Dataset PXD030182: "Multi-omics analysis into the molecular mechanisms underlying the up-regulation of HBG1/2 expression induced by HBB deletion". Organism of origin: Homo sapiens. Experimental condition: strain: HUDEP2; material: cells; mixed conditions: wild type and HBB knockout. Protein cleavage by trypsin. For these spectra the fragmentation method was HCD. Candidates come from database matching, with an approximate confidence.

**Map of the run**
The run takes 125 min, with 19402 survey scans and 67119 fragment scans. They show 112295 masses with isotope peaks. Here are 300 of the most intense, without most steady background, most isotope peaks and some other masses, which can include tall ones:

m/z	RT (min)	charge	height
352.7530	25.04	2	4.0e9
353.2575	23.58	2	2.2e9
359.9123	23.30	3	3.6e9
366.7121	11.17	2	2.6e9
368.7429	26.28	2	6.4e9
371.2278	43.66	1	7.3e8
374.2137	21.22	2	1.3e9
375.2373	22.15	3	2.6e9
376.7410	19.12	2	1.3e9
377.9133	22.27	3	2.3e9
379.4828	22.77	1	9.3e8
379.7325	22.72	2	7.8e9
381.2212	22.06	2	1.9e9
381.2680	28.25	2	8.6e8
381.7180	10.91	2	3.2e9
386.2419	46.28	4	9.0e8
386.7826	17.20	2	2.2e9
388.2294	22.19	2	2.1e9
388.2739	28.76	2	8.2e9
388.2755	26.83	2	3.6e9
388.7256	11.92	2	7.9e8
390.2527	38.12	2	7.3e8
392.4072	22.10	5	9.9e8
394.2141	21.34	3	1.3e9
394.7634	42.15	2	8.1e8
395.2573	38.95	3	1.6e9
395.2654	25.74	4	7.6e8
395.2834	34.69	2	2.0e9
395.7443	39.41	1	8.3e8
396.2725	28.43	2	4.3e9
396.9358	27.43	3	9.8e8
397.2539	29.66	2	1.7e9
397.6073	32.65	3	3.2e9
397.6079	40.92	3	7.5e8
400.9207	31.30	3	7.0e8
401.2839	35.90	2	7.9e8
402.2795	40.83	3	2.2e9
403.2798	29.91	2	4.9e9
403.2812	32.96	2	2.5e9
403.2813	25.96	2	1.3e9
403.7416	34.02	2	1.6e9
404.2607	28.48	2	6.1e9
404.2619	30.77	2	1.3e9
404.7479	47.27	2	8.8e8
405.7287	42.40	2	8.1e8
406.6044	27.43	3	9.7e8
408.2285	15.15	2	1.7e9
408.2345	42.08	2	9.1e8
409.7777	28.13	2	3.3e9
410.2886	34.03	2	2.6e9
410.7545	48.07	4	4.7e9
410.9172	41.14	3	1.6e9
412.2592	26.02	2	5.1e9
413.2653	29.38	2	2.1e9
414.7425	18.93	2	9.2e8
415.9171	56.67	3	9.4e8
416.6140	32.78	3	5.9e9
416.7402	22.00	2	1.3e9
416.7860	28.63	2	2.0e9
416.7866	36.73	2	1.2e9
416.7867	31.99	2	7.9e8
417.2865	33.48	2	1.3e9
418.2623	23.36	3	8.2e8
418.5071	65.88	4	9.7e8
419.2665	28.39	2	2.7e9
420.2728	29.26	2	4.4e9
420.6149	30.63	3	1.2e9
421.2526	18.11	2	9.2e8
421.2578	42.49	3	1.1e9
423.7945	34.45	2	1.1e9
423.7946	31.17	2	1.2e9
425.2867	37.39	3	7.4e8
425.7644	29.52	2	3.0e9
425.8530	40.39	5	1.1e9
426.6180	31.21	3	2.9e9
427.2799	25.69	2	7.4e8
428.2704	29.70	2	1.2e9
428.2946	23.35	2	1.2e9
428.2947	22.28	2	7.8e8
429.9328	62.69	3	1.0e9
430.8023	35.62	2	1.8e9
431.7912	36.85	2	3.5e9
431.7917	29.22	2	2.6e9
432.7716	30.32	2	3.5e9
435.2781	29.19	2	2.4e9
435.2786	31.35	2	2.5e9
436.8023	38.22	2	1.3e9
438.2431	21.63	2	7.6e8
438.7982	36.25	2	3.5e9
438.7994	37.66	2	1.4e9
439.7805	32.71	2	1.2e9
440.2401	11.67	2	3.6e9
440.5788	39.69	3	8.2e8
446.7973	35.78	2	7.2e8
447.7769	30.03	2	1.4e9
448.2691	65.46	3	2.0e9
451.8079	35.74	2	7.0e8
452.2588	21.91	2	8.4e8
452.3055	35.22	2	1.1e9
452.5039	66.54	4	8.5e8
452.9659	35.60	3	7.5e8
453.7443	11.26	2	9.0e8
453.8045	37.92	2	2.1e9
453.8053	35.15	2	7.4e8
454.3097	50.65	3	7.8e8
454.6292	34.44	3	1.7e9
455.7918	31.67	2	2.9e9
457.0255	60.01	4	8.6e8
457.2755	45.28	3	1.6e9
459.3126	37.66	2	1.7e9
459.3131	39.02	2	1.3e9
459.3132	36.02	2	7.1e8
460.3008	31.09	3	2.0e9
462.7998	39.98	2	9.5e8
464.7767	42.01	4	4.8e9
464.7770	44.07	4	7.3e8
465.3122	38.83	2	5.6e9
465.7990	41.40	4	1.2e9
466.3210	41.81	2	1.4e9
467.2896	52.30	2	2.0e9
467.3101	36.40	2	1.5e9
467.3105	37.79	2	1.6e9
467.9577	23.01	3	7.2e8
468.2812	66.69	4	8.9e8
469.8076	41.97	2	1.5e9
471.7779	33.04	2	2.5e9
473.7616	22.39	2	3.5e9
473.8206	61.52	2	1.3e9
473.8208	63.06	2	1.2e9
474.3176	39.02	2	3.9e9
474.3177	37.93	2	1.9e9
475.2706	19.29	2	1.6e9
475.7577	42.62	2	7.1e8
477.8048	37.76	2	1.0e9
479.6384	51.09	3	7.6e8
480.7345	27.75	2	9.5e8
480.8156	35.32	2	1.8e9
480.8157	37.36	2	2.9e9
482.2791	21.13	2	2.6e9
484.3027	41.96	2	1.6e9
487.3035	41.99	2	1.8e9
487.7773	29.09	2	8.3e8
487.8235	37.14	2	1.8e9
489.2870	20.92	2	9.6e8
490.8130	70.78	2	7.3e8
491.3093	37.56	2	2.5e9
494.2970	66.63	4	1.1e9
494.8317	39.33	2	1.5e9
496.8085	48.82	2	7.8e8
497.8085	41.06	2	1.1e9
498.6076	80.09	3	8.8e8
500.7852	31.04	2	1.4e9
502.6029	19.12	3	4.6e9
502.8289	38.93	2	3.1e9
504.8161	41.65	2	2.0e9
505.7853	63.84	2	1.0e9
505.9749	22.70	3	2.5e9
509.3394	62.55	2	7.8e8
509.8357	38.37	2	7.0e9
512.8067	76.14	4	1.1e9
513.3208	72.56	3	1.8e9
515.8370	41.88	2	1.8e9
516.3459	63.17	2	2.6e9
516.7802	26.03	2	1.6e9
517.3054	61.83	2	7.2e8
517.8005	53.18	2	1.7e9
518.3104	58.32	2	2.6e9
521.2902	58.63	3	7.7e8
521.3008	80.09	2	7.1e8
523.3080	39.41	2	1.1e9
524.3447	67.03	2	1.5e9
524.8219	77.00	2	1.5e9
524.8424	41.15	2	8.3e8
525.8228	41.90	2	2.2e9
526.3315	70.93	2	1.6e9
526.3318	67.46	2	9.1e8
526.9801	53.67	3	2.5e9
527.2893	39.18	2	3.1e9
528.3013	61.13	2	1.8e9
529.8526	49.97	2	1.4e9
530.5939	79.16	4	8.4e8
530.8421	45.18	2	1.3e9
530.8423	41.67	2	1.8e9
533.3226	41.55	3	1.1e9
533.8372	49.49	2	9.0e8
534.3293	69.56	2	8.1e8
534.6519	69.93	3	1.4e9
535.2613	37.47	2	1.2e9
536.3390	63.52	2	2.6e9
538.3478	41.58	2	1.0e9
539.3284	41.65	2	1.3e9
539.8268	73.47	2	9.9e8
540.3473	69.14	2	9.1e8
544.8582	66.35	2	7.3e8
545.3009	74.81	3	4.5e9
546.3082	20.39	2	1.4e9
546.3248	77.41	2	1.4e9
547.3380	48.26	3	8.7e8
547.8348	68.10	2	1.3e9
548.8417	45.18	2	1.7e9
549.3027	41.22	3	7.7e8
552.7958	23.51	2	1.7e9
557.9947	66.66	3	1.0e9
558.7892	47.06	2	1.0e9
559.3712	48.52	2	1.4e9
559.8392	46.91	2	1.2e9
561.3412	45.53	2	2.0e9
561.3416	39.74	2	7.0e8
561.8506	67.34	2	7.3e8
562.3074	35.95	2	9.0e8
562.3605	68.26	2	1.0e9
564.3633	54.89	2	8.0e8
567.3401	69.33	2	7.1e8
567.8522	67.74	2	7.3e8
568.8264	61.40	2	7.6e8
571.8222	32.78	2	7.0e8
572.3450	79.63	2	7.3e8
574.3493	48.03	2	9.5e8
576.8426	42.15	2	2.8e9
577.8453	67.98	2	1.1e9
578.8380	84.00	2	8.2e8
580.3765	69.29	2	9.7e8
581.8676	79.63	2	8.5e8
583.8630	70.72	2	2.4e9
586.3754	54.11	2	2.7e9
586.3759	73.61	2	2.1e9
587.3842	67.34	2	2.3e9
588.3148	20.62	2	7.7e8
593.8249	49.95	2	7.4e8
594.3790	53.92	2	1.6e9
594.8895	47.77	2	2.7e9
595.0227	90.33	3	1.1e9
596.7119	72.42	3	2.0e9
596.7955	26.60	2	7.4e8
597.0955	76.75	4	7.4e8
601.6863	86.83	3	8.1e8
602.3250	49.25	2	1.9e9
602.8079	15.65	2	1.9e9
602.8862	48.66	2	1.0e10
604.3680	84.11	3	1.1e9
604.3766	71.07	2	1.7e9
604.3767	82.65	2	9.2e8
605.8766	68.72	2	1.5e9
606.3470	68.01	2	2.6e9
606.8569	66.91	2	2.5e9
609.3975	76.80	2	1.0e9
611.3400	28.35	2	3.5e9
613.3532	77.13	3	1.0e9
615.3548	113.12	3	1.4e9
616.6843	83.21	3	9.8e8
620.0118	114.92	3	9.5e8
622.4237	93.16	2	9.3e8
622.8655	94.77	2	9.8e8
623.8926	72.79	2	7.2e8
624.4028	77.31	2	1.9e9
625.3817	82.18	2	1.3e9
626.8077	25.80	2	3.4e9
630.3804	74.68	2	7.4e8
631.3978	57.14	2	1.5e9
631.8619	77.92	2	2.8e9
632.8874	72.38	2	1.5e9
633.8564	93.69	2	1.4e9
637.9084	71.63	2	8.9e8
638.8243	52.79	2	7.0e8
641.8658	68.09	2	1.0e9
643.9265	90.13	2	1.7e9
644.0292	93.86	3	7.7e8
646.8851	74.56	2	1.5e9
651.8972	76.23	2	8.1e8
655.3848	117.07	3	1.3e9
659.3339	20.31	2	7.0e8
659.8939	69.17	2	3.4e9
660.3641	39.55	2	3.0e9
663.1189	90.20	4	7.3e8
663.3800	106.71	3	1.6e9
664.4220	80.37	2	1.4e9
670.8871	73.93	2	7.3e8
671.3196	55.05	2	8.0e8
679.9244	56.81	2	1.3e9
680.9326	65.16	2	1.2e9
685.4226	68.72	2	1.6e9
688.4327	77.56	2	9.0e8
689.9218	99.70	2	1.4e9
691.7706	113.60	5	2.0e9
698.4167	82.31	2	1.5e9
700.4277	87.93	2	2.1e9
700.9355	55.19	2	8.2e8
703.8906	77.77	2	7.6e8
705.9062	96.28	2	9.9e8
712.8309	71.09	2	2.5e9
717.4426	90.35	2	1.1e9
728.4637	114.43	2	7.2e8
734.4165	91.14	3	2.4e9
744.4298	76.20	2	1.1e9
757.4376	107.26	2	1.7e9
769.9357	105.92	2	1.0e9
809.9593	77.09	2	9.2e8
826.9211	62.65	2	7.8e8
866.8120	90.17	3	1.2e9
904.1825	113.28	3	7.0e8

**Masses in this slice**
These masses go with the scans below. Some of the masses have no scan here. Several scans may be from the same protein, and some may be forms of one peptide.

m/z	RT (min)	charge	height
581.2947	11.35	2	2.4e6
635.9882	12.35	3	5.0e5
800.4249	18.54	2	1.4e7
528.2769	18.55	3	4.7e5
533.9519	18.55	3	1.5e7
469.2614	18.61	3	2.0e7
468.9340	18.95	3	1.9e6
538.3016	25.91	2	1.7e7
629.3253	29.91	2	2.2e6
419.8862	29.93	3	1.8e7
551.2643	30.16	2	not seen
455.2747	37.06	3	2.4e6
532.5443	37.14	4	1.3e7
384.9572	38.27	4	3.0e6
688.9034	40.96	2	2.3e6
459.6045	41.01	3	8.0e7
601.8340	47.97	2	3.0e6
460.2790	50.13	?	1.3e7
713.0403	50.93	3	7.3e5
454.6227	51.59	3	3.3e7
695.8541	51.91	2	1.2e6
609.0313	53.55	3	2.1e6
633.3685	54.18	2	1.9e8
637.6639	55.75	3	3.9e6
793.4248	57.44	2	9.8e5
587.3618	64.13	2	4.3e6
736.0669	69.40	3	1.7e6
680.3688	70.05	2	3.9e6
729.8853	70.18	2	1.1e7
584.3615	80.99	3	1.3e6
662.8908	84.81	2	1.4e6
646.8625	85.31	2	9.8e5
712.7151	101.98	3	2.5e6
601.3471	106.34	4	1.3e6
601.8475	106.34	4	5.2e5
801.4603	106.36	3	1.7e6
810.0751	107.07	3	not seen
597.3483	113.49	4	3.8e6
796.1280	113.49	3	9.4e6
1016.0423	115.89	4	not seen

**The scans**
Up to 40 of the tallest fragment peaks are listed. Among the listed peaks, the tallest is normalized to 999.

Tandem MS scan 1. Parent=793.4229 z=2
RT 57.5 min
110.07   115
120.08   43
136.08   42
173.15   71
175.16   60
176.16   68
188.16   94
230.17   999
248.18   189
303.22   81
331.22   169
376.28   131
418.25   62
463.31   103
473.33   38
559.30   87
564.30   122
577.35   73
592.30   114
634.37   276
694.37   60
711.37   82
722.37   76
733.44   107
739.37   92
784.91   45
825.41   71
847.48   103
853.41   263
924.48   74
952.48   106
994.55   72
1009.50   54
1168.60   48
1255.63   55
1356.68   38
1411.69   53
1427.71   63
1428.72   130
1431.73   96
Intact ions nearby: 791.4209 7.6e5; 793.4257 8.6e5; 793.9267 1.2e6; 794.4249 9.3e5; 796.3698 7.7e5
Peak labels:
immonium F	120.08
intact tag	230.17
a1	303.22
b1	331.22
y1	376.28
b2	418.25
y2	463.31
a3	564.30
y3	577.35
b3	592.30
y4	634.37
a4	711.37
y5	733.44
b4	739.37
prec-NH3++	784.91
a5	825.41
y6	847.48
b5	853.41
a6	924.48
b6	952.48
y7	994.55
b7	1009.50
y8	1168.60
y9	1255.63
Candidates: {"[+229.1629]-TSC[+71.0371]FNVGNSK[+229.1629]": 0.90}

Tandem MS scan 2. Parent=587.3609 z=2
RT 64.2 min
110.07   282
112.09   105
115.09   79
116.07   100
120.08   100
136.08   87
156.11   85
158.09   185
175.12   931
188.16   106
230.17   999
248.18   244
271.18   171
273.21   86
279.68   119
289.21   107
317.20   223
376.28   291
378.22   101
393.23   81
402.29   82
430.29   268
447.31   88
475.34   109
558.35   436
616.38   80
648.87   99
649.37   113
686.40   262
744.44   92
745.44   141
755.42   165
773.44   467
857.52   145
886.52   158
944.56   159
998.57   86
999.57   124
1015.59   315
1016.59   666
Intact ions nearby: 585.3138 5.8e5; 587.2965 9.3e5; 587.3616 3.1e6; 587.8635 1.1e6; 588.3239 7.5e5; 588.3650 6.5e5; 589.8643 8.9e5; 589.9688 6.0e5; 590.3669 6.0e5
Peak labels:
immonium R-NH3	112.09
y1-NH3	158.09
y1	175.12
intact tag	230.17
y2-NH3	271.18
a1	289.21
b1	317.20
a2	402.29
b2	430.29
b3	558.35
y5	616.38
b4	686.40
y6	744.44
a5	745.44
b5-H2O	755.42
b5	773.44
y7	857.52
b6	886.52
Candidates: {"[+229.1629]-SLQQSLLR": 0.99}

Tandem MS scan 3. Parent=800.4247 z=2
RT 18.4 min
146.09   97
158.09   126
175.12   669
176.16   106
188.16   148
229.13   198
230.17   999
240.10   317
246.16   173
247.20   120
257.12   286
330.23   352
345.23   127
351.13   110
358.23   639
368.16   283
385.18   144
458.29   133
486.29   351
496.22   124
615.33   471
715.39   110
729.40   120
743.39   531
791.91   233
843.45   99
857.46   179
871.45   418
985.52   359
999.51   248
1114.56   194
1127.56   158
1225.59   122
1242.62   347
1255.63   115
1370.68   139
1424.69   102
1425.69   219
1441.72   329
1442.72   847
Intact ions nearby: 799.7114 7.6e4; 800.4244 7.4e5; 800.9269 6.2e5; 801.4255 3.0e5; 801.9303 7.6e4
Peak labels:
y1-NH3	158.09
y1	175.12
y2-NH3	229.13
intact tag	230.17
y2	246.16
int(QQ)	257.12
a1	330.23
y3	345.23
b1	358.23
int(QQQ)	385.18
a2	458.29
b2	486.29
b3	615.33
a4	715.39
y6	729.40
b4	743.39
prec-NH3++	791.91
a5	843.45
y7	857.46
b5	871.45
y8	985.52
b6	999.51
y9	1114.56
b7	1127.56
y10-NH3	1225.59
y10	1242.62
b8	1255.63
Candidates: {"[+229.1629]-QQEQQQQQVAR": 0.99}

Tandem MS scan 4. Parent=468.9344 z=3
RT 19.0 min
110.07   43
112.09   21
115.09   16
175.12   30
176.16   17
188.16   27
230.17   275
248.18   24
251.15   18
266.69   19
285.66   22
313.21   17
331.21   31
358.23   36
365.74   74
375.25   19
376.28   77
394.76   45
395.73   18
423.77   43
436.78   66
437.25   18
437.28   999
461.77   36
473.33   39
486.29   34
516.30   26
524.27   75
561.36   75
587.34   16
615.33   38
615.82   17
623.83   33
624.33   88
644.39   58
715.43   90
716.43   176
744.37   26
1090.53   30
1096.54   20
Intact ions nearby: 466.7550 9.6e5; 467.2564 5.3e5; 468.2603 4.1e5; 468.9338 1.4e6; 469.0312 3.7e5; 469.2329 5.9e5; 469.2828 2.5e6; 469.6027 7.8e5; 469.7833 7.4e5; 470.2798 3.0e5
Peak labels:
immonium R-NH3	112.09
intact tag	230.17
y2++	266.69
y3++	331.21
b1	358.23
y1	376.28
y4++	395.73
b2	486.29
a3	587.34
b3	615.33
y3-NH3	644.39
b4	744.37
Candidates: {"[+229.1629]-QQEEERK[+229.1629]": 0.85}

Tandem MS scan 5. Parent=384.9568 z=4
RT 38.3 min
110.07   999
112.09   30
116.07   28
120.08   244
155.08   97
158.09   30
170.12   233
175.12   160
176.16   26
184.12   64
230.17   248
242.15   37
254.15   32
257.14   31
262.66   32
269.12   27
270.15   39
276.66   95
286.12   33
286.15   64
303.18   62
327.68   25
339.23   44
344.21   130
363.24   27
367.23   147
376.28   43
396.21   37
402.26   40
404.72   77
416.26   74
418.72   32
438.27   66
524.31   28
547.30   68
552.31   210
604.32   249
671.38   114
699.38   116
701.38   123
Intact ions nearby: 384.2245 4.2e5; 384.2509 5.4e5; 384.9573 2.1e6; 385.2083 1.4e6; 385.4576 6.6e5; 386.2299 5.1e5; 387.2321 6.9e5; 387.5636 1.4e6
Peak labels:
immonium H	110.07
immonium R-NH3	112.09
immonium F	120.08
int(PG)	155.08
y1-NH3	158.09
y1	175.12
b1++	184.12
intact tag	230.17
int(LQ)	242.15
b3++	276.66
int(PGM)	286.12
y2-NH3	286.15
y2	303.18
a1	339.23
b1	367.23
y3	416.26
b5++	418.72
b2	438.27
a3	524.31
y4	547.30
b3	552.31
y5	604.32
a4	671.38
b4	699.38
y6	701.38
Candidates: {"[+229.1629]-HANFHPGMLQR": 0.99}

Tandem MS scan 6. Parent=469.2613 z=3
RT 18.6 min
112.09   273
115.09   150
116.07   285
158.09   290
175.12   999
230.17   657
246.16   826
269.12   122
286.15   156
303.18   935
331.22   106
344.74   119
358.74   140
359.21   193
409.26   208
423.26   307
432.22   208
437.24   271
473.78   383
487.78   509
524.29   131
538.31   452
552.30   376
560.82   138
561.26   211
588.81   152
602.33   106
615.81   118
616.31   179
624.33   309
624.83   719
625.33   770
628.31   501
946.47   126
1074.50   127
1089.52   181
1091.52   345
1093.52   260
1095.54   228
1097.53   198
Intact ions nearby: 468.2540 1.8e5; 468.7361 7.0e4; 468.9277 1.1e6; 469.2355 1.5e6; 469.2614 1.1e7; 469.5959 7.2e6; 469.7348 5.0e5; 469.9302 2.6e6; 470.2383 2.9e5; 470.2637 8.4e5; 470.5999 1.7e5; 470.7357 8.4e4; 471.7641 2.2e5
Peak labels:
immonium R-NH3	112.09
y1-NH3	158.09
y1	175.12
intact tag	230.17
y2-NH3	286.15
y2	303.18
a1	331.22
b2++	358.74
b1	359.21
b3++	423.26
y3	432.22
b4++	487.78
y6++	524.29
b5++	552.30
y4	561.26
Candidates: {"[+229.1629]-EK[+229.1629]EEEQR": 0.99}

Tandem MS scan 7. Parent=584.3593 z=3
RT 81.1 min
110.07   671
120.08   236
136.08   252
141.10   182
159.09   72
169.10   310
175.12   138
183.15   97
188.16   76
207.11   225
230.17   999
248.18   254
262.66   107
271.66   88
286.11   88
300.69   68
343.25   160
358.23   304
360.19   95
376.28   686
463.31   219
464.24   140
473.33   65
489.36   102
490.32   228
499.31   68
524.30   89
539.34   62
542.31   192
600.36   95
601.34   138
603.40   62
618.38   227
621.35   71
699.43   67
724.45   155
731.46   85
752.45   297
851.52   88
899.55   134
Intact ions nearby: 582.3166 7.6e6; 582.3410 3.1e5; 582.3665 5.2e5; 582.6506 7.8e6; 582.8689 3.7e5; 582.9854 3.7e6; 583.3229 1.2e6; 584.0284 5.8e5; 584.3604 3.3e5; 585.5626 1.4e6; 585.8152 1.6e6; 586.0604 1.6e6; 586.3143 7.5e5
Peak labels:
intact tag	230.17
b1	358.23
y1	376.28
y2	490.32
b3-H2O	524.30
b3	542.31
y3	618.38
a5	724.45
y4	731.46
b5	752.45
b6	851.52
y6	899.55
Candidates: {"[+229.1629]-QPSPIVPALQNK[+229.1629] with an M+1 precursor": 0.99}

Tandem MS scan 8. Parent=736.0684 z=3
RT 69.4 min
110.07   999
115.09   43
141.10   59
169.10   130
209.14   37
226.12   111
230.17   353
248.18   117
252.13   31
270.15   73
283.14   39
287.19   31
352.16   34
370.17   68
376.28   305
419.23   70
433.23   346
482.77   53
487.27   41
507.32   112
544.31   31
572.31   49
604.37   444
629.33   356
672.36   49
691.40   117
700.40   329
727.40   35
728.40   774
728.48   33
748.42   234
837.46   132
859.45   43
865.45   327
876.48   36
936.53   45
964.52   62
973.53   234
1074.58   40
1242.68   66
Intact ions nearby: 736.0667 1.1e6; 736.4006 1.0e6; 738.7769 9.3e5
Peak labels:
immonium H	110.07
int(PA-CO)	141.10
int(PA)	169.10
int(PQ)	226.12
intact tag	230.17
int(PAT-H2O)	252.13
int(PAT)	270.15
int(PQG)	283.14
b1	287.19
int(PQGS)	370.17
y1	376.28
b7++	433.23
b8++	482.77
y7++	487.27
y2	507.32
a4	544.31
b4	572.31
y3	604.37
b5	629.33
y4	691.40
a6	700.40
b6	728.40
y5	748.42
a7	837.46
y6-NH3	859.45
b7	865.45
y6	876.48
a8	936.53
b8	964.52
y7	973.53
y8	1074.58
y10	1242.68
Candidates: {"[+229.1629]-GPGMGVHVPATPQGSPMK[+229.1629]": 0.99}

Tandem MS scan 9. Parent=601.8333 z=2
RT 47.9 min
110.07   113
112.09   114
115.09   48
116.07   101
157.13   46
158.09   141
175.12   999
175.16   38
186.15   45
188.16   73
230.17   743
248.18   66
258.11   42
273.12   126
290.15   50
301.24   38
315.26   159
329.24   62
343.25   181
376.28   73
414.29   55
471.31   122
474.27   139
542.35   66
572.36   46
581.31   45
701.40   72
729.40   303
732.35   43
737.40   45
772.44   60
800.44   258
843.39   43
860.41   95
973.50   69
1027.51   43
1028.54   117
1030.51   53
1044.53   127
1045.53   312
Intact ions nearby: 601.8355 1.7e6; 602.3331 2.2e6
Peak labels:
immonium R-NH3	112.09
y1-NH3	158.09
y1	175.12
intact tag	230.17
int(QE)	258.11
y2-NH3	273.12
y2	290.15
a1	315.26
b1	343.25
b2	471.31
y4	474.27
a3	572.36
a4	701.40
b4	729.40
y6	732.35
a5	772.44
b5	800.44
y7-NH3	843.39
y7	860.41
Candidates: {"[+229.1629]-LQEEAIDR": 0.99}

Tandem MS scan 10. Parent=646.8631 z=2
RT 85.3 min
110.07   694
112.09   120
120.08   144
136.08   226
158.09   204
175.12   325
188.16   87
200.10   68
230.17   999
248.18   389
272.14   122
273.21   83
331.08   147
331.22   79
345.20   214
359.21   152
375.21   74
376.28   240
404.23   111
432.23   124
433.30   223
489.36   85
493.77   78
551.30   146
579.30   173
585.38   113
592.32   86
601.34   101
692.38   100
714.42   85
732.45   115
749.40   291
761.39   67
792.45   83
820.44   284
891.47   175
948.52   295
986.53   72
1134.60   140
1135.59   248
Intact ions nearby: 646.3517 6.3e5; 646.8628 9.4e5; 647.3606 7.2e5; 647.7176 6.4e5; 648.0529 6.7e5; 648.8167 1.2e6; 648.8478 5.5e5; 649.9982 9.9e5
Peak labels:
immonium R-NH3	112.09
immonium F	120.08
y1-NH3	158.09
y1	175.12
int(GAA)	200.10
intact tag	230.17
y3-NH3	272.14
b1	345.20
a2	404.23
b2	432.23
a3	551.30
b3	579.30
y7	601.34
b4	692.38
y8	714.42
b5	749.40
a6	792.45
b6	820.44
b7	891.47
y10	948.52
Candidates: {"[+229.1629]-DSFLGAALGGR": 0.99}

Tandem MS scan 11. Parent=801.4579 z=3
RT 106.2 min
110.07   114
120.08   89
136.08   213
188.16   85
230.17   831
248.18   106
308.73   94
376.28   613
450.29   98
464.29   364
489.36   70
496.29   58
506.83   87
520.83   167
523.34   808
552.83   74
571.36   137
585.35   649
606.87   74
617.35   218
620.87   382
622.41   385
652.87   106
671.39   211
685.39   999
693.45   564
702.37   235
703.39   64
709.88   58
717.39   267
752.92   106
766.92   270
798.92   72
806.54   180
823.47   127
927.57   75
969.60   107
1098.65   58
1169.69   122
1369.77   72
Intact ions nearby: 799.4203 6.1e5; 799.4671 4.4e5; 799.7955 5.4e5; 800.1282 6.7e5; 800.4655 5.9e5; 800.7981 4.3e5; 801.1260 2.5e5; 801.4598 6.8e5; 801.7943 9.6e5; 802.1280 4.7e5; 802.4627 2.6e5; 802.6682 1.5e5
Peak labels:
immonium F	120.08
immonium Y	136.08
intact tag	230.17
y1	376.28
b4++	496.29
y2	523.34
b5++	552.83
b6++	617.35
y3	622.41
b7++	652.87
y4	693.45
b8++	717.39
b9++	798.92
y5	806.54
b4-CH4SO	927.57
y6	969.60
y7	1098.65
y8	1169.69
b8-CH4SO	1369.77
Candidates: {"[+229.1629]-M[+15.9949]K[+229.1629]QELEAEYLAVFK[+229.1629]": 0.99}

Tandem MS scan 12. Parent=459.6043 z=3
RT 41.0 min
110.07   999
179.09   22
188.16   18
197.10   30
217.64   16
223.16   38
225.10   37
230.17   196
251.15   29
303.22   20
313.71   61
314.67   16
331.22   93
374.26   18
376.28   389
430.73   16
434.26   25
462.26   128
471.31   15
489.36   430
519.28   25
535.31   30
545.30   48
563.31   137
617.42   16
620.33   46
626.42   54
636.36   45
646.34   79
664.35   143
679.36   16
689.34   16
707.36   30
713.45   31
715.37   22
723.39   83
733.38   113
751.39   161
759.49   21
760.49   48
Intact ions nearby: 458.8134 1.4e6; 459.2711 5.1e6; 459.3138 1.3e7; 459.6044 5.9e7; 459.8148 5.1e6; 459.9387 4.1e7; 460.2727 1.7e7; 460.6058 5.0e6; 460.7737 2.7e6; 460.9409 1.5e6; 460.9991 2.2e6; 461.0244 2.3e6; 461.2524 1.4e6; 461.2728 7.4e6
Peak labels:
immonium H	110.07
int(SH-CO)	197.10
int(HL-CO)	223.16
int(SH)	225.10
intact tag	230.17
int(HL)	251.15
a1	303.22
y3++	313.71
b1	331.22
y1	376.28
a2	434.26
b2	462.26
y2	489.36
a3	535.31
b3-H2O	545.30
b3	563.31
y3	626.42
a4	636.36
b4-H2O	646.34
b4	664.35
y4	713.45
a5	723.39
b5-H2O	733.38
b5	751.39
Candidates: {"[+229.1629]-TMTTSHLK[+229.1629]": 0.99}

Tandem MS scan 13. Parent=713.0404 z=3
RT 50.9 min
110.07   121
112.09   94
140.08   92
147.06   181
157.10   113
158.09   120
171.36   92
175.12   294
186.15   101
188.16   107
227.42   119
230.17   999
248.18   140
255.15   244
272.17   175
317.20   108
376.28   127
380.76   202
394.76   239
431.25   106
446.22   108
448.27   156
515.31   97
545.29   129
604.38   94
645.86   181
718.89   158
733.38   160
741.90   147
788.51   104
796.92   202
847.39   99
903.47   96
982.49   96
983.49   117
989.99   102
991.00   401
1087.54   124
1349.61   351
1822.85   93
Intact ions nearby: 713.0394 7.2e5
Peak labels:
immonium R-NH3	112.09
y1-NH3	158.09
y1	175.12
intact tag	230.17
y2-NH3	255.15
y2	272.17
b1	317.20
b3++	394.76
b2	431.25
y3	446.22
b6++	515.31
y4	545.29
b8++	645.86
b3	788.51
b10++	796.92
y6	847.39
y11	1349.61
Candidates: {"[+229.1629]-SNK[+229.1629]PGSFNC[+71.0371]QVC[+71.0371]PR": 0.90}

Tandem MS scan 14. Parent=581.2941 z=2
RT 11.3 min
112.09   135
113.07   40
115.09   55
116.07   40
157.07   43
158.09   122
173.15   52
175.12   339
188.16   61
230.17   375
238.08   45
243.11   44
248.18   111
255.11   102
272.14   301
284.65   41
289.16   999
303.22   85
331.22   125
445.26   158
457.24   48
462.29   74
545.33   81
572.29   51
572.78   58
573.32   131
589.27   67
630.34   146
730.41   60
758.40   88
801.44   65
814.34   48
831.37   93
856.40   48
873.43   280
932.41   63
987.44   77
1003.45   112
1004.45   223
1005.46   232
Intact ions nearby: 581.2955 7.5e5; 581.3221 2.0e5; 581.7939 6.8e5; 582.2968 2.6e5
Peak labels:
immonium R-NH3	112.09
y1-NH3	158.09
y1	175.12
intact tag	230.17
int(NQ)	243.11
y2-NH3	272.14
y2	289.16
a1	303.22
b1	331.22
b2	445.26
a3	545.33
prec-H2O++	572.29
prec-NH3++	572.78
b3	573.32
y5	589.27
b4	630.34
a5	730.41
b5	758.40
y7-NH3	814.34
y7	831.37
b6-NH3	856.40
b6	873.43
Candidates: {"[+229.1629]-TNQGQDNR": 0.99}

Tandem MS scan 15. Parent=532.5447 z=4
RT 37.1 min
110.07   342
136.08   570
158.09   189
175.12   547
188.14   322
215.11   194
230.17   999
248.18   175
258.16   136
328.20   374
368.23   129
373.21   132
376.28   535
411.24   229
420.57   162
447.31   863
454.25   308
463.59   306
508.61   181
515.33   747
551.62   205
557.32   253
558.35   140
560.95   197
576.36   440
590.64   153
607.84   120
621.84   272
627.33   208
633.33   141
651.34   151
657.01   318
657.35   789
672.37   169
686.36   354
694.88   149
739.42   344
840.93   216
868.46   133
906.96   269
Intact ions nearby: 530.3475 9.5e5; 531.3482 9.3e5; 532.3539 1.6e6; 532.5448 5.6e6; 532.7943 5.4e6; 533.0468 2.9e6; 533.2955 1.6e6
Peak labels:
immonium Y	136.08
intact tag	230.17
b2++	258.16
y1	376.28
b6+++	420.57
y2	447.31
b7+++	463.59
b5-NH3++	557.32
y3-H2O	558.35
b9+++	560.95
y3	576.36
b6-NH3++	621.84
b3-NH3	627.33
b7-NH3++	686.36
b7++	694.88
y4	739.42
b9++	840.93
y5	868.46
Candidates: {"[+229.1629]-EREEK[+229.1629]EEYEAK[+229.1629]": 0.99}

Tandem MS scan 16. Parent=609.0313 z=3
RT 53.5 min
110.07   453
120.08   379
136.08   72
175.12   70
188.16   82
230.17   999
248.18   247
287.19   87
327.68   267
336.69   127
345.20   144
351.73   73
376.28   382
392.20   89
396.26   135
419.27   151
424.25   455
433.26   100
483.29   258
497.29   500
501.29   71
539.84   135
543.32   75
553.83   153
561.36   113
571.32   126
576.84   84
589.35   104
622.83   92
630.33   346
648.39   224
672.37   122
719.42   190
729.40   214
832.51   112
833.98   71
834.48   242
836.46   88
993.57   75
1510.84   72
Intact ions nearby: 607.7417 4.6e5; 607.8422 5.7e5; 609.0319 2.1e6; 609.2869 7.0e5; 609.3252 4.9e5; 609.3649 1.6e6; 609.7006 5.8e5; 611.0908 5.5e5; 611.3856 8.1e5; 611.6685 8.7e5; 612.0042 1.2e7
Peak labels:
immonium Y	136.08
intact tag	230.17
b1	345.20
b2++	351.73
y1	376.28
b3++	433.26
b4++	497.29
b5++	553.83
y3	561.36
b6++	589.35
y4	648.39
y5	719.42
y6	832.51
b4	993.57
Candidates: {"[+229.1629]-DK[+229.1629]YQLASGQK[+229.1629]": 0.99}

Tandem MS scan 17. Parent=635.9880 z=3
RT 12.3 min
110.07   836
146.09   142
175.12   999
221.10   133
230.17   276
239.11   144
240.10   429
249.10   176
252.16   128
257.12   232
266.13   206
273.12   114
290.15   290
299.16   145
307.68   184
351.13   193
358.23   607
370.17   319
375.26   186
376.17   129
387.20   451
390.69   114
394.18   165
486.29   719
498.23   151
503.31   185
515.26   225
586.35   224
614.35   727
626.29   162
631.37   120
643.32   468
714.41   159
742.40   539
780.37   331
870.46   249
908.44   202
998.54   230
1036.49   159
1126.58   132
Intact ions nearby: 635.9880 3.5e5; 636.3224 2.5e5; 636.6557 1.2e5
Peak labels:
immonium H	110.07
y1	175.12
intact tag	230.17
int(QQ)	257.12
int(QH)	266.13
y2-NH3	273.12
y2	290.15
b1	358.23
y3-NH3	370.17
y3	387.20
y6++	390.69
int(QQH)	394.18
b2	486.29
y4-NH3	498.23
y4	515.26
a3	586.35
b3	614.35
y5-NH3	626.29
y5	643.32
a4	714.41
b4	742.40
y6	780.37
b5	870.46
y7	908.44
y8	1036.49
b7	1126.58
Candidates: {"[+229.1629]-QQQQQQQHQQPN[+0.9840]R": 0.99}

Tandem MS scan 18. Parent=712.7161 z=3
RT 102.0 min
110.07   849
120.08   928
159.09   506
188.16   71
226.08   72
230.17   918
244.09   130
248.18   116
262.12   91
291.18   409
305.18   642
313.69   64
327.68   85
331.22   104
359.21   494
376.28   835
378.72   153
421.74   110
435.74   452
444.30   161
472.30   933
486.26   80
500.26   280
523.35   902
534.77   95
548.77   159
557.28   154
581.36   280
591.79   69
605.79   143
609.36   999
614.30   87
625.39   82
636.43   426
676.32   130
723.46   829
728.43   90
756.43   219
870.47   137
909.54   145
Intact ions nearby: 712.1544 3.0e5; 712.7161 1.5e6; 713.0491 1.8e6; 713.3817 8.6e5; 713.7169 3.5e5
Peak labels:
immonium H	110.07
immonium F	120.08
immonium W	159.09
int(NE-H2O)	226.08
intact tag	230.17
int(NE)	244.09
int(FN)	262.12
b3++	305.18
a1	331.22
b1	359.21
y1	376.28
b4++	378.72
b5++	435.74
a2	444.30
b2	472.30
b6++	500.26
y2	523.35
b7-NH3++	548.77
b7++	557.28
a3	581.36
b8-NH3++	605.79
b3	609.36
b8++	614.30
y3	636.43
y4	723.46
a4	728.43
b4	756.43
b5	870.47
y5	909.54
Candidates: {"[+229.1629]-ELHFNENNWSLFK[+229.1629]": 0.99}

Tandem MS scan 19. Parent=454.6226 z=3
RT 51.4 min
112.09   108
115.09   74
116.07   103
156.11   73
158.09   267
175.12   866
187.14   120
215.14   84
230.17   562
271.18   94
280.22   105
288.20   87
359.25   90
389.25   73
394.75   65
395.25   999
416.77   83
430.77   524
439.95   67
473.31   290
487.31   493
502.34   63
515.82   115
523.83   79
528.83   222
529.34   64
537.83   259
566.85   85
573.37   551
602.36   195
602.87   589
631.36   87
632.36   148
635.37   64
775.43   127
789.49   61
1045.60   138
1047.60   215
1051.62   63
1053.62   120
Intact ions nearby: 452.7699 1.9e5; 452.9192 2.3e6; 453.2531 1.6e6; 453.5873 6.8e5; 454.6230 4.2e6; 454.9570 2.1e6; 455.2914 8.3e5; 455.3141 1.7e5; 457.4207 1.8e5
Peak labels:
immonium R-NH3	112.09
y1-NH3	158.09
y1	175.12
int(LT-CO)	187.14
int(LT)	215.14
intact tag	230.17
y2-NH3	271.18
y2	288.20
y3	389.25
b3++	395.25
b4++	430.77
b5++	487.31
y4	502.34
b6-H2O++	528.83
b6++	537.83
y5	573.37
y7	775.43
b3	789.49
Candidates: {"[+229.1629]-K[+229.1629]SDALTLR": 0.99}

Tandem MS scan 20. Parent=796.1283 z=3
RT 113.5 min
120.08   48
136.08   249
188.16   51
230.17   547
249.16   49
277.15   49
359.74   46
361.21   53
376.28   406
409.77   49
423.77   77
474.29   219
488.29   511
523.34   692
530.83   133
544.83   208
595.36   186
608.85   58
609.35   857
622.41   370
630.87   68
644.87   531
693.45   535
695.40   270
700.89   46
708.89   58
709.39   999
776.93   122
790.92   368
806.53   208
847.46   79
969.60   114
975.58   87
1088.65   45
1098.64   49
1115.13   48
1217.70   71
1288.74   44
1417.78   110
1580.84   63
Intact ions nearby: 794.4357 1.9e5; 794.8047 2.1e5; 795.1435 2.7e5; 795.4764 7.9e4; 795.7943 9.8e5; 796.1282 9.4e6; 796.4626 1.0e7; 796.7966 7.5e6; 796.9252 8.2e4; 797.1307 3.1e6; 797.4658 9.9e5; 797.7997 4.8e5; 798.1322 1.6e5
Relative to scan 11, the neutral mass is about 15.99 Da lighter. Recurring here: that scan's y1, y2, y3, y4, y5, y6 and y7. Moved by the same mass, divided by the ion's charge: that scan's b4++ to 488.29, b5++ to 544.83, b6++ to 609.35, b7++ to 644.87, b8++ to 709.39.
Peak labels:
immonium F	120.08
immonium Y	136.08
intact tag	230.17
int(YL-CO)	249.16
int(YL)	277.15
b2++	359.74
b1	361.21
y1	376.28
b3++	423.77
b4++	488.29
y2	523.34
b5++	544.83
b6++	609.35
y3	622.41
b7++	644.87
y4	693.45
b8++	709.39
b9++	790.92
y5	806.53
b10++	847.46
y6	969.60
b4	975.58
b5	1088.65
y7	1098.64
b6	1217.70
b7	1288.74
b8	1417.78
b9	1580.84
Candidates: {"[+229.1629]-MK[+229.1629]QELEAEYLAVFK[+229.1629]": 0.99}

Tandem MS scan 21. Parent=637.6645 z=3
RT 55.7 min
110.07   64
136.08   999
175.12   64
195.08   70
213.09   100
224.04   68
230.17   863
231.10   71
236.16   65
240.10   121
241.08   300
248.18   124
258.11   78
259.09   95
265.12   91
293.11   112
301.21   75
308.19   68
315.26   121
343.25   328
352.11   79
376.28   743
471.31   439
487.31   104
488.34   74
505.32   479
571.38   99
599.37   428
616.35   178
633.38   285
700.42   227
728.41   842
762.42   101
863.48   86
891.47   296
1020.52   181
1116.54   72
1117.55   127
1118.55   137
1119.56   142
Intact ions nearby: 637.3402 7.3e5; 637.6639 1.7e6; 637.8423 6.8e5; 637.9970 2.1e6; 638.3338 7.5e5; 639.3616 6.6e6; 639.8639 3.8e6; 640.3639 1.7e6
Peak labels:
immonium Y	136.08
intact tag	230.17
int(EE-CO)	231.10
int(QE-H2O)	240.10
int(EE-H2O)	241.08
int(QE)	258.11
int(EE)	259.09
int(EY-CO)	265.12
int(EY)	293.11
y3-H2O++	308.19
a1	315.26
b1	343.25
y1	376.28
b2	471.31
y2-H2O	487.31
y2	505.32
a3	571.38
b3	599.37
y3-NH3	616.35
y3	633.38
a4	700.42
b4	728.41
y4	762.42
a5	863.48
b5	891.47
b6	1020.52
Candidates: {"[+229.1629]-IQQEYEEEQEK[+229.1629]": 0.99}

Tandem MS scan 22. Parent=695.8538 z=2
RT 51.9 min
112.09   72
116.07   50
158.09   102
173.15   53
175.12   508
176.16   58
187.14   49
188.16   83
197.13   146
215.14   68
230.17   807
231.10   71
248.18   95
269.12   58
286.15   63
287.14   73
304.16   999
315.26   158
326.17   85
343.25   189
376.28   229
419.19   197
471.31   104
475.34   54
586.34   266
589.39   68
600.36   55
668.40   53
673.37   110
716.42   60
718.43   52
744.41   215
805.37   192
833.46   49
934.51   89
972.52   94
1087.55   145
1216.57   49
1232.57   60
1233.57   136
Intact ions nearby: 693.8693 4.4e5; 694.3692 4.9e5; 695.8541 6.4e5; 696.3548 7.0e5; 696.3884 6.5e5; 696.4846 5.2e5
Peak labels:
immonium R-NH3	112.09
y1-NH3	158.09
y1	175.12
intact tag	230.17
y2-H2O	286.15
y2-NH3	287.14
y2	304.16
a1	315.26
b1	343.25
y3	419.19
b2	471.31
b3	586.34
b4	673.37
a5	716.42
b5	744.41
y7	805.37
b7	972.52
b8	1087.55
Candidates: {"[+229.1629]-LQDSALDDER": 0.99}

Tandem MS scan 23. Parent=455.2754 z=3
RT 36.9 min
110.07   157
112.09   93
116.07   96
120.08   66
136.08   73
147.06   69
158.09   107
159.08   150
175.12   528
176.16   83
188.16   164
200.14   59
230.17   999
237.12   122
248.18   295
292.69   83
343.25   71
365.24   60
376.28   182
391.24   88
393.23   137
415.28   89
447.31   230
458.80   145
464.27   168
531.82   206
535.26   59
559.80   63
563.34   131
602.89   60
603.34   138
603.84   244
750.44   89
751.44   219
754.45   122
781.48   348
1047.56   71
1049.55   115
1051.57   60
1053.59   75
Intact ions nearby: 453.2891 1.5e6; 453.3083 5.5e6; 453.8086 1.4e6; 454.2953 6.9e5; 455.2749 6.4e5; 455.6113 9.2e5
Peak labels:
immonium R-NH3	112.09
y1-NH3	158.09
y1	175.12
intact tag	230.17
b1	343.25
b3++	415.28
b4++	458.80
y4	535.26
Candidates: {"[+229.1629]-LK[+229.1629]ESC[+71.0371]VR": 0.90}

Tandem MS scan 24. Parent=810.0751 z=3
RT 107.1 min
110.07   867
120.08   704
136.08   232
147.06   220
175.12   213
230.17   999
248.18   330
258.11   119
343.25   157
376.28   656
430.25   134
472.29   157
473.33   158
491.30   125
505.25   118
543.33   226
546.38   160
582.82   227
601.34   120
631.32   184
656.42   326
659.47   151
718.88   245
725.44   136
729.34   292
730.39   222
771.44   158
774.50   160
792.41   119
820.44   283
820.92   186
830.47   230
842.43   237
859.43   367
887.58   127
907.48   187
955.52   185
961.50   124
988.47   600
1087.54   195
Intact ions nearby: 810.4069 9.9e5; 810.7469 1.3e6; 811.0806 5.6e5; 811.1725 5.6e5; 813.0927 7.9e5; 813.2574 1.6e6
Peak labels:
immonium H	110.07
y1	175.12
intact tag	230.17
b1	343.25
b2	472.29
y4	505.25
b3	601.34
y6	729.34
b4	730.39
y7	842.43
b5	859.43
y8	955.52
b6	988.47
b7	1087.54
Candidates: {"[+229.1629]-IEEEEEVEQELLSHSWGR": 0.90}

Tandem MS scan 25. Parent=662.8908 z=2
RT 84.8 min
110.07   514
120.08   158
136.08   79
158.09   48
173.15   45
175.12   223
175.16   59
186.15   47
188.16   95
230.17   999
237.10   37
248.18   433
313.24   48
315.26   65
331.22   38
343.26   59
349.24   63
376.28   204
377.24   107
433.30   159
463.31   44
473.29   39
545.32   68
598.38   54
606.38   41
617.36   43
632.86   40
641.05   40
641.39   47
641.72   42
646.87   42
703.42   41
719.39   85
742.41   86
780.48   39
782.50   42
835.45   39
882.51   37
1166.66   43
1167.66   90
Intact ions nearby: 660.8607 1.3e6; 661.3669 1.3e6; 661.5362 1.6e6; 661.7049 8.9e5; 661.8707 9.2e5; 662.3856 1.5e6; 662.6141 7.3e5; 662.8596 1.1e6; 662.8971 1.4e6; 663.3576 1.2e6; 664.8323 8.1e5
Peak labels:
immonium F	120.08
intact tag	230.17
a1	349.24
y1	376.28
b1	377.24
y3	606.38
b4	719.39
y5	835.45
Candidates: {"[+229.1629]-FINDMVK[+229.1629]": 0.95}

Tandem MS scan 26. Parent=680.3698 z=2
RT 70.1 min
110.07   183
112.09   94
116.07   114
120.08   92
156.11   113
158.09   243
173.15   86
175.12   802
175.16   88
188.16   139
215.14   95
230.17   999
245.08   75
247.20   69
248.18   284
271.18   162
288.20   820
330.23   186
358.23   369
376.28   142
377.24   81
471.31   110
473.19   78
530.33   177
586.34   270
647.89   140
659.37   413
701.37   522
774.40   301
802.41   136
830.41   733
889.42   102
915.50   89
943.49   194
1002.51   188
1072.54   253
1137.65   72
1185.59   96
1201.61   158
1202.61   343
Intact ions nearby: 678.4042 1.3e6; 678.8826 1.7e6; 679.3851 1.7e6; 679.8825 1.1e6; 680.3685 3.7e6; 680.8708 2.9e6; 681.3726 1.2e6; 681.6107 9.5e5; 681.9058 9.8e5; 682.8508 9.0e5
Peak labels:
immonium R-NH3	112.09
y1-NH3	158.09
y1	175.12
intact tag	230.17
int(DE)	245.08
y2-NH3	271.18
y2	288.20
a1	330.23
b1	358.23
b2	471.31
int(LDDE)	473.19
y4	530.33
b3	586.34
y5	659.37
b4	701.37
y6	774.40
a5	802.41
b5	830.41
y7	889.42
a6	915.50
b6	943.49
y8	1002.51
b7	1072.54
Candidates: {"[+229.1629]-QLDDEIELR": 0.99}

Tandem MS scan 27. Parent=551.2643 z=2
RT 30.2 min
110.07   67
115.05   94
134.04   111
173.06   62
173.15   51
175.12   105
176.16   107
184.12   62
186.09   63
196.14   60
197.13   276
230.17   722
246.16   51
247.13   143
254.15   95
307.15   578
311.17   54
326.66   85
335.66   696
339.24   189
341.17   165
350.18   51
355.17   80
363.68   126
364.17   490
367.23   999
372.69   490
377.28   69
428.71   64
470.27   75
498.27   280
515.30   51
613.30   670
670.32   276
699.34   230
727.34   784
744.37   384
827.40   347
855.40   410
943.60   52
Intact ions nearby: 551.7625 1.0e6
Peak labels:
immonium H	110.07
int(GG)	115.05
y1	134.04
int(DG)	173.06
int(GQ)	186.09
intact tag	230.17
y2	247.13
b4-H2O++	326.66
b4++	335.66
a1	339.24
b5-H2O++	355.17
b5++	364.17
b1	367.23
a2	470.27
b2	498.27
b3	613.30
b4	670.32
a5	699.34
b5	727.34
a6	827.40
b6	855.40
Candidates: {"[+229.1629]-HMDGGQID": 0.99}

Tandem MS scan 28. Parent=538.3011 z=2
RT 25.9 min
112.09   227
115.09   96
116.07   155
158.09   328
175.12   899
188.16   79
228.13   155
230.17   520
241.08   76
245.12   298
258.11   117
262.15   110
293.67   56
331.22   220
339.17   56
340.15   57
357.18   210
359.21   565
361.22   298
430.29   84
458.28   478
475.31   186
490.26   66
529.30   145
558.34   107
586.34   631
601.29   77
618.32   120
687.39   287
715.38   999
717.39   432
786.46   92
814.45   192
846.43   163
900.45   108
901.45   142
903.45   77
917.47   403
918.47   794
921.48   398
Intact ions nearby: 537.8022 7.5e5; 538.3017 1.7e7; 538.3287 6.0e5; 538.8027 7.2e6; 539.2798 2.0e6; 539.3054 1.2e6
Peak labels:
immonium R-NH3	112.09
y1-NH3	158.09
y1	175.12
int(VQ)	228.13
intact tag	230.17
y2-NH3	245.12
int(QE)	258.11
y2	262.15
a1	331.22
int(VQE-H2O)	339.17
int(VQE)	357.18
b1	359.21
y3	361.22
a2	430.29
b2	458.28
y4	490.26
prec-H2O++	529.30
a3	558.34
b3	586.34
y5-NH3	601.29
y5	618.32
a4	687.39
b4	715.38
y6	717.39
a5	786.46
b5	814.45
Candidates: {"[+229.1629]-EVQEVSR": 0.99}

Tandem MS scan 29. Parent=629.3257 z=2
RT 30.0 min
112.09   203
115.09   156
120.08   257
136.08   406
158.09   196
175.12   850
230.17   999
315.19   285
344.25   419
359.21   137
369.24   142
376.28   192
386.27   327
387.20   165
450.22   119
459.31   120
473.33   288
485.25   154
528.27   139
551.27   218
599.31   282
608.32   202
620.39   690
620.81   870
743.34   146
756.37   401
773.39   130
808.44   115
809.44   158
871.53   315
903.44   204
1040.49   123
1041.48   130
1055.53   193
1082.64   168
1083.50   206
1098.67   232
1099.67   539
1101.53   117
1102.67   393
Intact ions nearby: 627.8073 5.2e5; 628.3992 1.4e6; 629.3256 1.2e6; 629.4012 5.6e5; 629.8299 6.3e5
Peak labels:
immonium R-NH3	112.09
immonium F	120.08
immonium Y	136.08
y1-NH3	158.09
y1	175.12
intact tag	230.17
b1	359.21
b4++	387.20
y6++	450.22
y3	485.25
prec-NH3++	620.81
y5	743.34
b4-NH3	756.37
b4	773.39
b5-NH3	903.44
Candidates: {"[+229.1629]-EREEFYR": 0.95}

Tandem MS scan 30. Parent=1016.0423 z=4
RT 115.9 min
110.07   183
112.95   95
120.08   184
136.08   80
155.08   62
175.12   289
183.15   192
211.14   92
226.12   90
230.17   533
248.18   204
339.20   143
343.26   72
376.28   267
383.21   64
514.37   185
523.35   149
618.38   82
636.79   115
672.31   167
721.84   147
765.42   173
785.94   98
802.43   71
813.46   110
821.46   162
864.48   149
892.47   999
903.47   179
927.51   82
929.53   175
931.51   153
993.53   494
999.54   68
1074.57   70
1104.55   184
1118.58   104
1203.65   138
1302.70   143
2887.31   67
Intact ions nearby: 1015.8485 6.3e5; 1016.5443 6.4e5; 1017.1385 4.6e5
Peak labels:
immonium F	120.08
immonium Y	136.08
y1	175.12
intact tag	230.17
b1	343.26
b10++	785.94
y8	813.46
b11++	821.46
y9	927.51
b13++	931.51
y10	1074.57
y12	1302.70
Candidates: {"[+229.1629]-LNSK[+229.1629]PQDLTDAYGPPSNFLEIDIFNPQTVGVGR": 0.90}

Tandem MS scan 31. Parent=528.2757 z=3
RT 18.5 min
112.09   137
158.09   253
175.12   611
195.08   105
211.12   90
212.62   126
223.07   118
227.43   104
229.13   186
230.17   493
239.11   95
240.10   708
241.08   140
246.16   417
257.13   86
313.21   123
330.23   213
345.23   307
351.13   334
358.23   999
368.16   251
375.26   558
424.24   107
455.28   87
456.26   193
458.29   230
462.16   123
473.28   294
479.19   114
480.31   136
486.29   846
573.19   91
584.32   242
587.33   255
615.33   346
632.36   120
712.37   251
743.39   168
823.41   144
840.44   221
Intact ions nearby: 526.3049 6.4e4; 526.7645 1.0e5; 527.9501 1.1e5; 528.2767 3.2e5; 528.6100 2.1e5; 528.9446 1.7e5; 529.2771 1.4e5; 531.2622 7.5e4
Peak labels:
immonium R-NH3	112.09
y1-NH3	158.09
y1	175.12
y2-NH3	229.13
intact tag	230.17
int(QQ[-17.0265])	240.10
y2	246.16
int(QQ)	257.13
a1	330.23
y3	345.23
b1	358.23
int(QQQ[-17.0265])	368.16
y4-H2O	455.28
y4-NH3	456.26
a2	458.29
y4	473.28
b2	486.29
y5	584.32
a3	587.33
b3	615.33
y6	712.37
b4	743.39
y7-NH3	823.41
y7	840.44
Candidates: {"[+229.1629]-QQEQQQQ[-17.0265]QVAR": 0.45, "[+229.1629]-QQEQQQ[-17.0265]QQVAR": 0.15, "[+229.1629]-QQEQQ[-17.0265]QQQVAR": 0.10}
Localization is not certain.

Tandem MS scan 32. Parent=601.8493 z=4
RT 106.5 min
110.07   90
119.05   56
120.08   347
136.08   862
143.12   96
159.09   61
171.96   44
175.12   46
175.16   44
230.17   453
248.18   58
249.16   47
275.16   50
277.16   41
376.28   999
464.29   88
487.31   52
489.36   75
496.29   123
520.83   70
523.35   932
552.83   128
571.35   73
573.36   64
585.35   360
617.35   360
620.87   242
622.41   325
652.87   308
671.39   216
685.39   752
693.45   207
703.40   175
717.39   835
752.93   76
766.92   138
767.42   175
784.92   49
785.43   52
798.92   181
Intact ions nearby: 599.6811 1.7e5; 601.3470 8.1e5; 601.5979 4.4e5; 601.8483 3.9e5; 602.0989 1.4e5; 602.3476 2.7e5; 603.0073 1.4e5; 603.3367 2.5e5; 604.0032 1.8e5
Peak labels:
immonium F	120.08
immonium Y	136.08
intact tag	230.17
int(YL-CO)	249.16
int(YL)	277.16
y1	376.28
b4++	496.29
y2	523.35
b5++	552.83
prec-CH4SO++++	585.35
b6++	617.35
y3	622.41
b7++	652.87
y4	693.45
b8++	717.39
b9++	798.92
Candidates: {"[+229.1629]-M[+15.9949]K[+229.1629]QELEAEYLAVFK[+229.1629] with an M+2 precursor": 0.99}

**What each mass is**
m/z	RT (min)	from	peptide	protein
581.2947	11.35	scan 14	[+229.1629]-TNQGQDNR	ELAPOR2
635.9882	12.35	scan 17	[+229.1629]-QQQQQQQHQQPN[+0.9840]R	GIGYF2
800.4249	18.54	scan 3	[+229.1629]-QQEQQQQQVAR	GOLIM4
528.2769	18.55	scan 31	[+229.1629]-QQEQQQQ[-17.0265]QVAR (only a guess)	GOLIM4, if the peptide is right
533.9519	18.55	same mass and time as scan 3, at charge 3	[+229.1629]-QQEQQQQQVAR	GOLIM4
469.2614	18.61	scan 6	[+229.1629]-EK[+229.1629]EEEQR	CSPP1
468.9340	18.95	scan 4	[+229.1629]-QQEEERK[+229.1629]	GIGYF2 (or a close relative)
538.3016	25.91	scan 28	[+229.1629]-EVQEVSR	GOLIM4
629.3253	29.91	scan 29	[+229.1629]-EREEFYR	ATP6V1D
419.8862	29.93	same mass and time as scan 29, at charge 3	[+229.1629]-EREEFYR	ATP6V1D
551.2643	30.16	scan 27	[+229.1629]-HMDGGQID	RNPS1
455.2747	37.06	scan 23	[+229.1629]-LK[+229.1629]ESC[+71.0371]VR	SNX12
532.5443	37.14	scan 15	[+229.1629]-EREEK[+229.1629]EEYEAK[+229.1629]	CSPP1
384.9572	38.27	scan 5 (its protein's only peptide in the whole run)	[+229.1629]-HANFHPGMLQR	KLF13 (rests on one peptide)
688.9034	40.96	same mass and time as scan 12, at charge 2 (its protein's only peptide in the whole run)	[+229.1629]-TMTTSHLK[+229.1629]	DRAP1 (rests on one peptide)
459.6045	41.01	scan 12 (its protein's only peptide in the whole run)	[+229.1629]-TMTTSHLK[+229.1629]	DRAP1 (rests on one peptide)
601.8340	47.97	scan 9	[+229.1629]-LQEEAIDR	SNX12
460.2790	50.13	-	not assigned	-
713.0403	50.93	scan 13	[+229.1629]-SNK[+229.1629]PGSFNC[+71.0371]QVC[+71.0371]PR	ELAPOR2
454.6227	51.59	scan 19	[+229.1629]-K[+229.1629]SDALTLR	ATP6V1D
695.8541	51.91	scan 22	[+229.1629]-LQDSALDDER	GIGYF2
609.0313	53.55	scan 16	[+229.1629]-DK[+229.1629]YQLASGQK[+229.1629]	EGLN2
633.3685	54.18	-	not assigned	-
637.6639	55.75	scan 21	[+229.1629]-IQQEYEEEQEK[+229.1629]	CSPP1
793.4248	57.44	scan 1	[+229.1629]-TSC[+71.0371]FNVGNSK[+229.1629]	ELAPOR2
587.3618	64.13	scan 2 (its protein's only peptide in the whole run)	[+229.1629]-SLQQSLLR	FBXL18 (rests on one peptide)
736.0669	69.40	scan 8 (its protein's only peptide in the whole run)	[+229.1629]-GPGMGVHVPATPQGSPMK[+229.1629]	TBCEL (rests on one peptide)
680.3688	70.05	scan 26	[+229.1629]-QLDDEIELR	CSPP1
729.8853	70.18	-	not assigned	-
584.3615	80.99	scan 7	[+229.1629]-QPSPIVPALQNK[+229.1629] with an M+1 precursor	CSPP1
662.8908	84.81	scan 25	[+229.1629]-FINDMVK[+229.1629]	ELAPOR2
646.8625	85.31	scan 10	[+229.1629]-DSFLGAALGGR	EGLN2
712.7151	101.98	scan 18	[+229.1629]-ELHFNENNWSLFK[+229.1629]	PRAG1
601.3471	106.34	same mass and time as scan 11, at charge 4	[+229.1629]-M[+15.9949]K[+229.1629]QELEAEYLAVFK[+229.1629]	SNX5
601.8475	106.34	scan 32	[+229.1629]-M[+15.9949]K[+229.1629]QELEAEYLAVFK[+229.1629] with an M+2 precursor	SNX5
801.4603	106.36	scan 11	[+229.1629]-M[+15.9949]K[+229.1629]QELEAEYLAVFK[+229.1629]	SNX5
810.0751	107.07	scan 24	[+229.1629]-IEEEEEVEQELLSHSWGR	PRAG1
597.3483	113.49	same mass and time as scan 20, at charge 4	[+229.1629]-MK[+229.1629]QELEAEYLAVFK[+229.1629]	SNX5
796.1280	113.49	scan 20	[+229.1629]-MK[+229.1629]QELEAEYLAVFK[+229.1629]	SNX5
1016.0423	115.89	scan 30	[+229.1629]-LNSK[+229.1629]PQDLTDAYGPPSNFLEIDIFNPQTVGVGR	SNX12

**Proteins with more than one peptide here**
- Scans 1, 13, 14 and 25: 4 peptides of Endosome/lysosome-associated apoptosis and autophagy regulator family member 2 (ELAPOR2, A8MWY0). These scans cover residues 299-312, 452-461, 572-579 and 581-587 of its 1029 residues.
- Scans 3 and 28: 2 peptides of Golgi integral membrane protein 4 (GOLIM4, O00461). These scans cover residues 278-284 and 446-456 of its 696 residues. Scan 31 may belong here too.
- Scans 4, 17 and 22: 3 peptides of GRB10-interacting GYF protein 2 (GIGYF2, Q6Y7W6). These scans cover residues 502-511, 772-778 and 1016-1028 of its 1299 residues. 1 of the peptides could also come from a close relative.
- Scans 6, 7, 15, 21 and 26: 5 peptides of Centrosome and spindle pole-associated protein 1 (CSPP1, Q1MSJ5). These scans cover residues 263-271, 650-660, 810-820, 823-829 and 880-891 of its 1256 residues.
- Scans 9, 23 and 30: 3 peptides of Sorting nexin-12 (SNX12, Q9UMY4). These scans cover residues 12-44, 63-69 and 146-153 of its 162 residues.
- Scans 10 and 16: 2 peptides of Prolyl hydroxylase EGLN2 (EGLN2, Q96KS0). These scans cover residues 195-205 and 385-394 of its 407 residues.
- Scans 18 and 24: 2 peptides of Inactive tyrosine-protein kinase PRAG1 (PRAG1, Q86YV5). These scans cover residues 639-656 and 981-993 of its 1406 residues.
- Scans 19 and 29: 2 peptides of V-type proton ATPase subunit D (ATP6V1D, Q9Y5K8). These scans cover residues 36-43 and 195-201 of its 247 residues.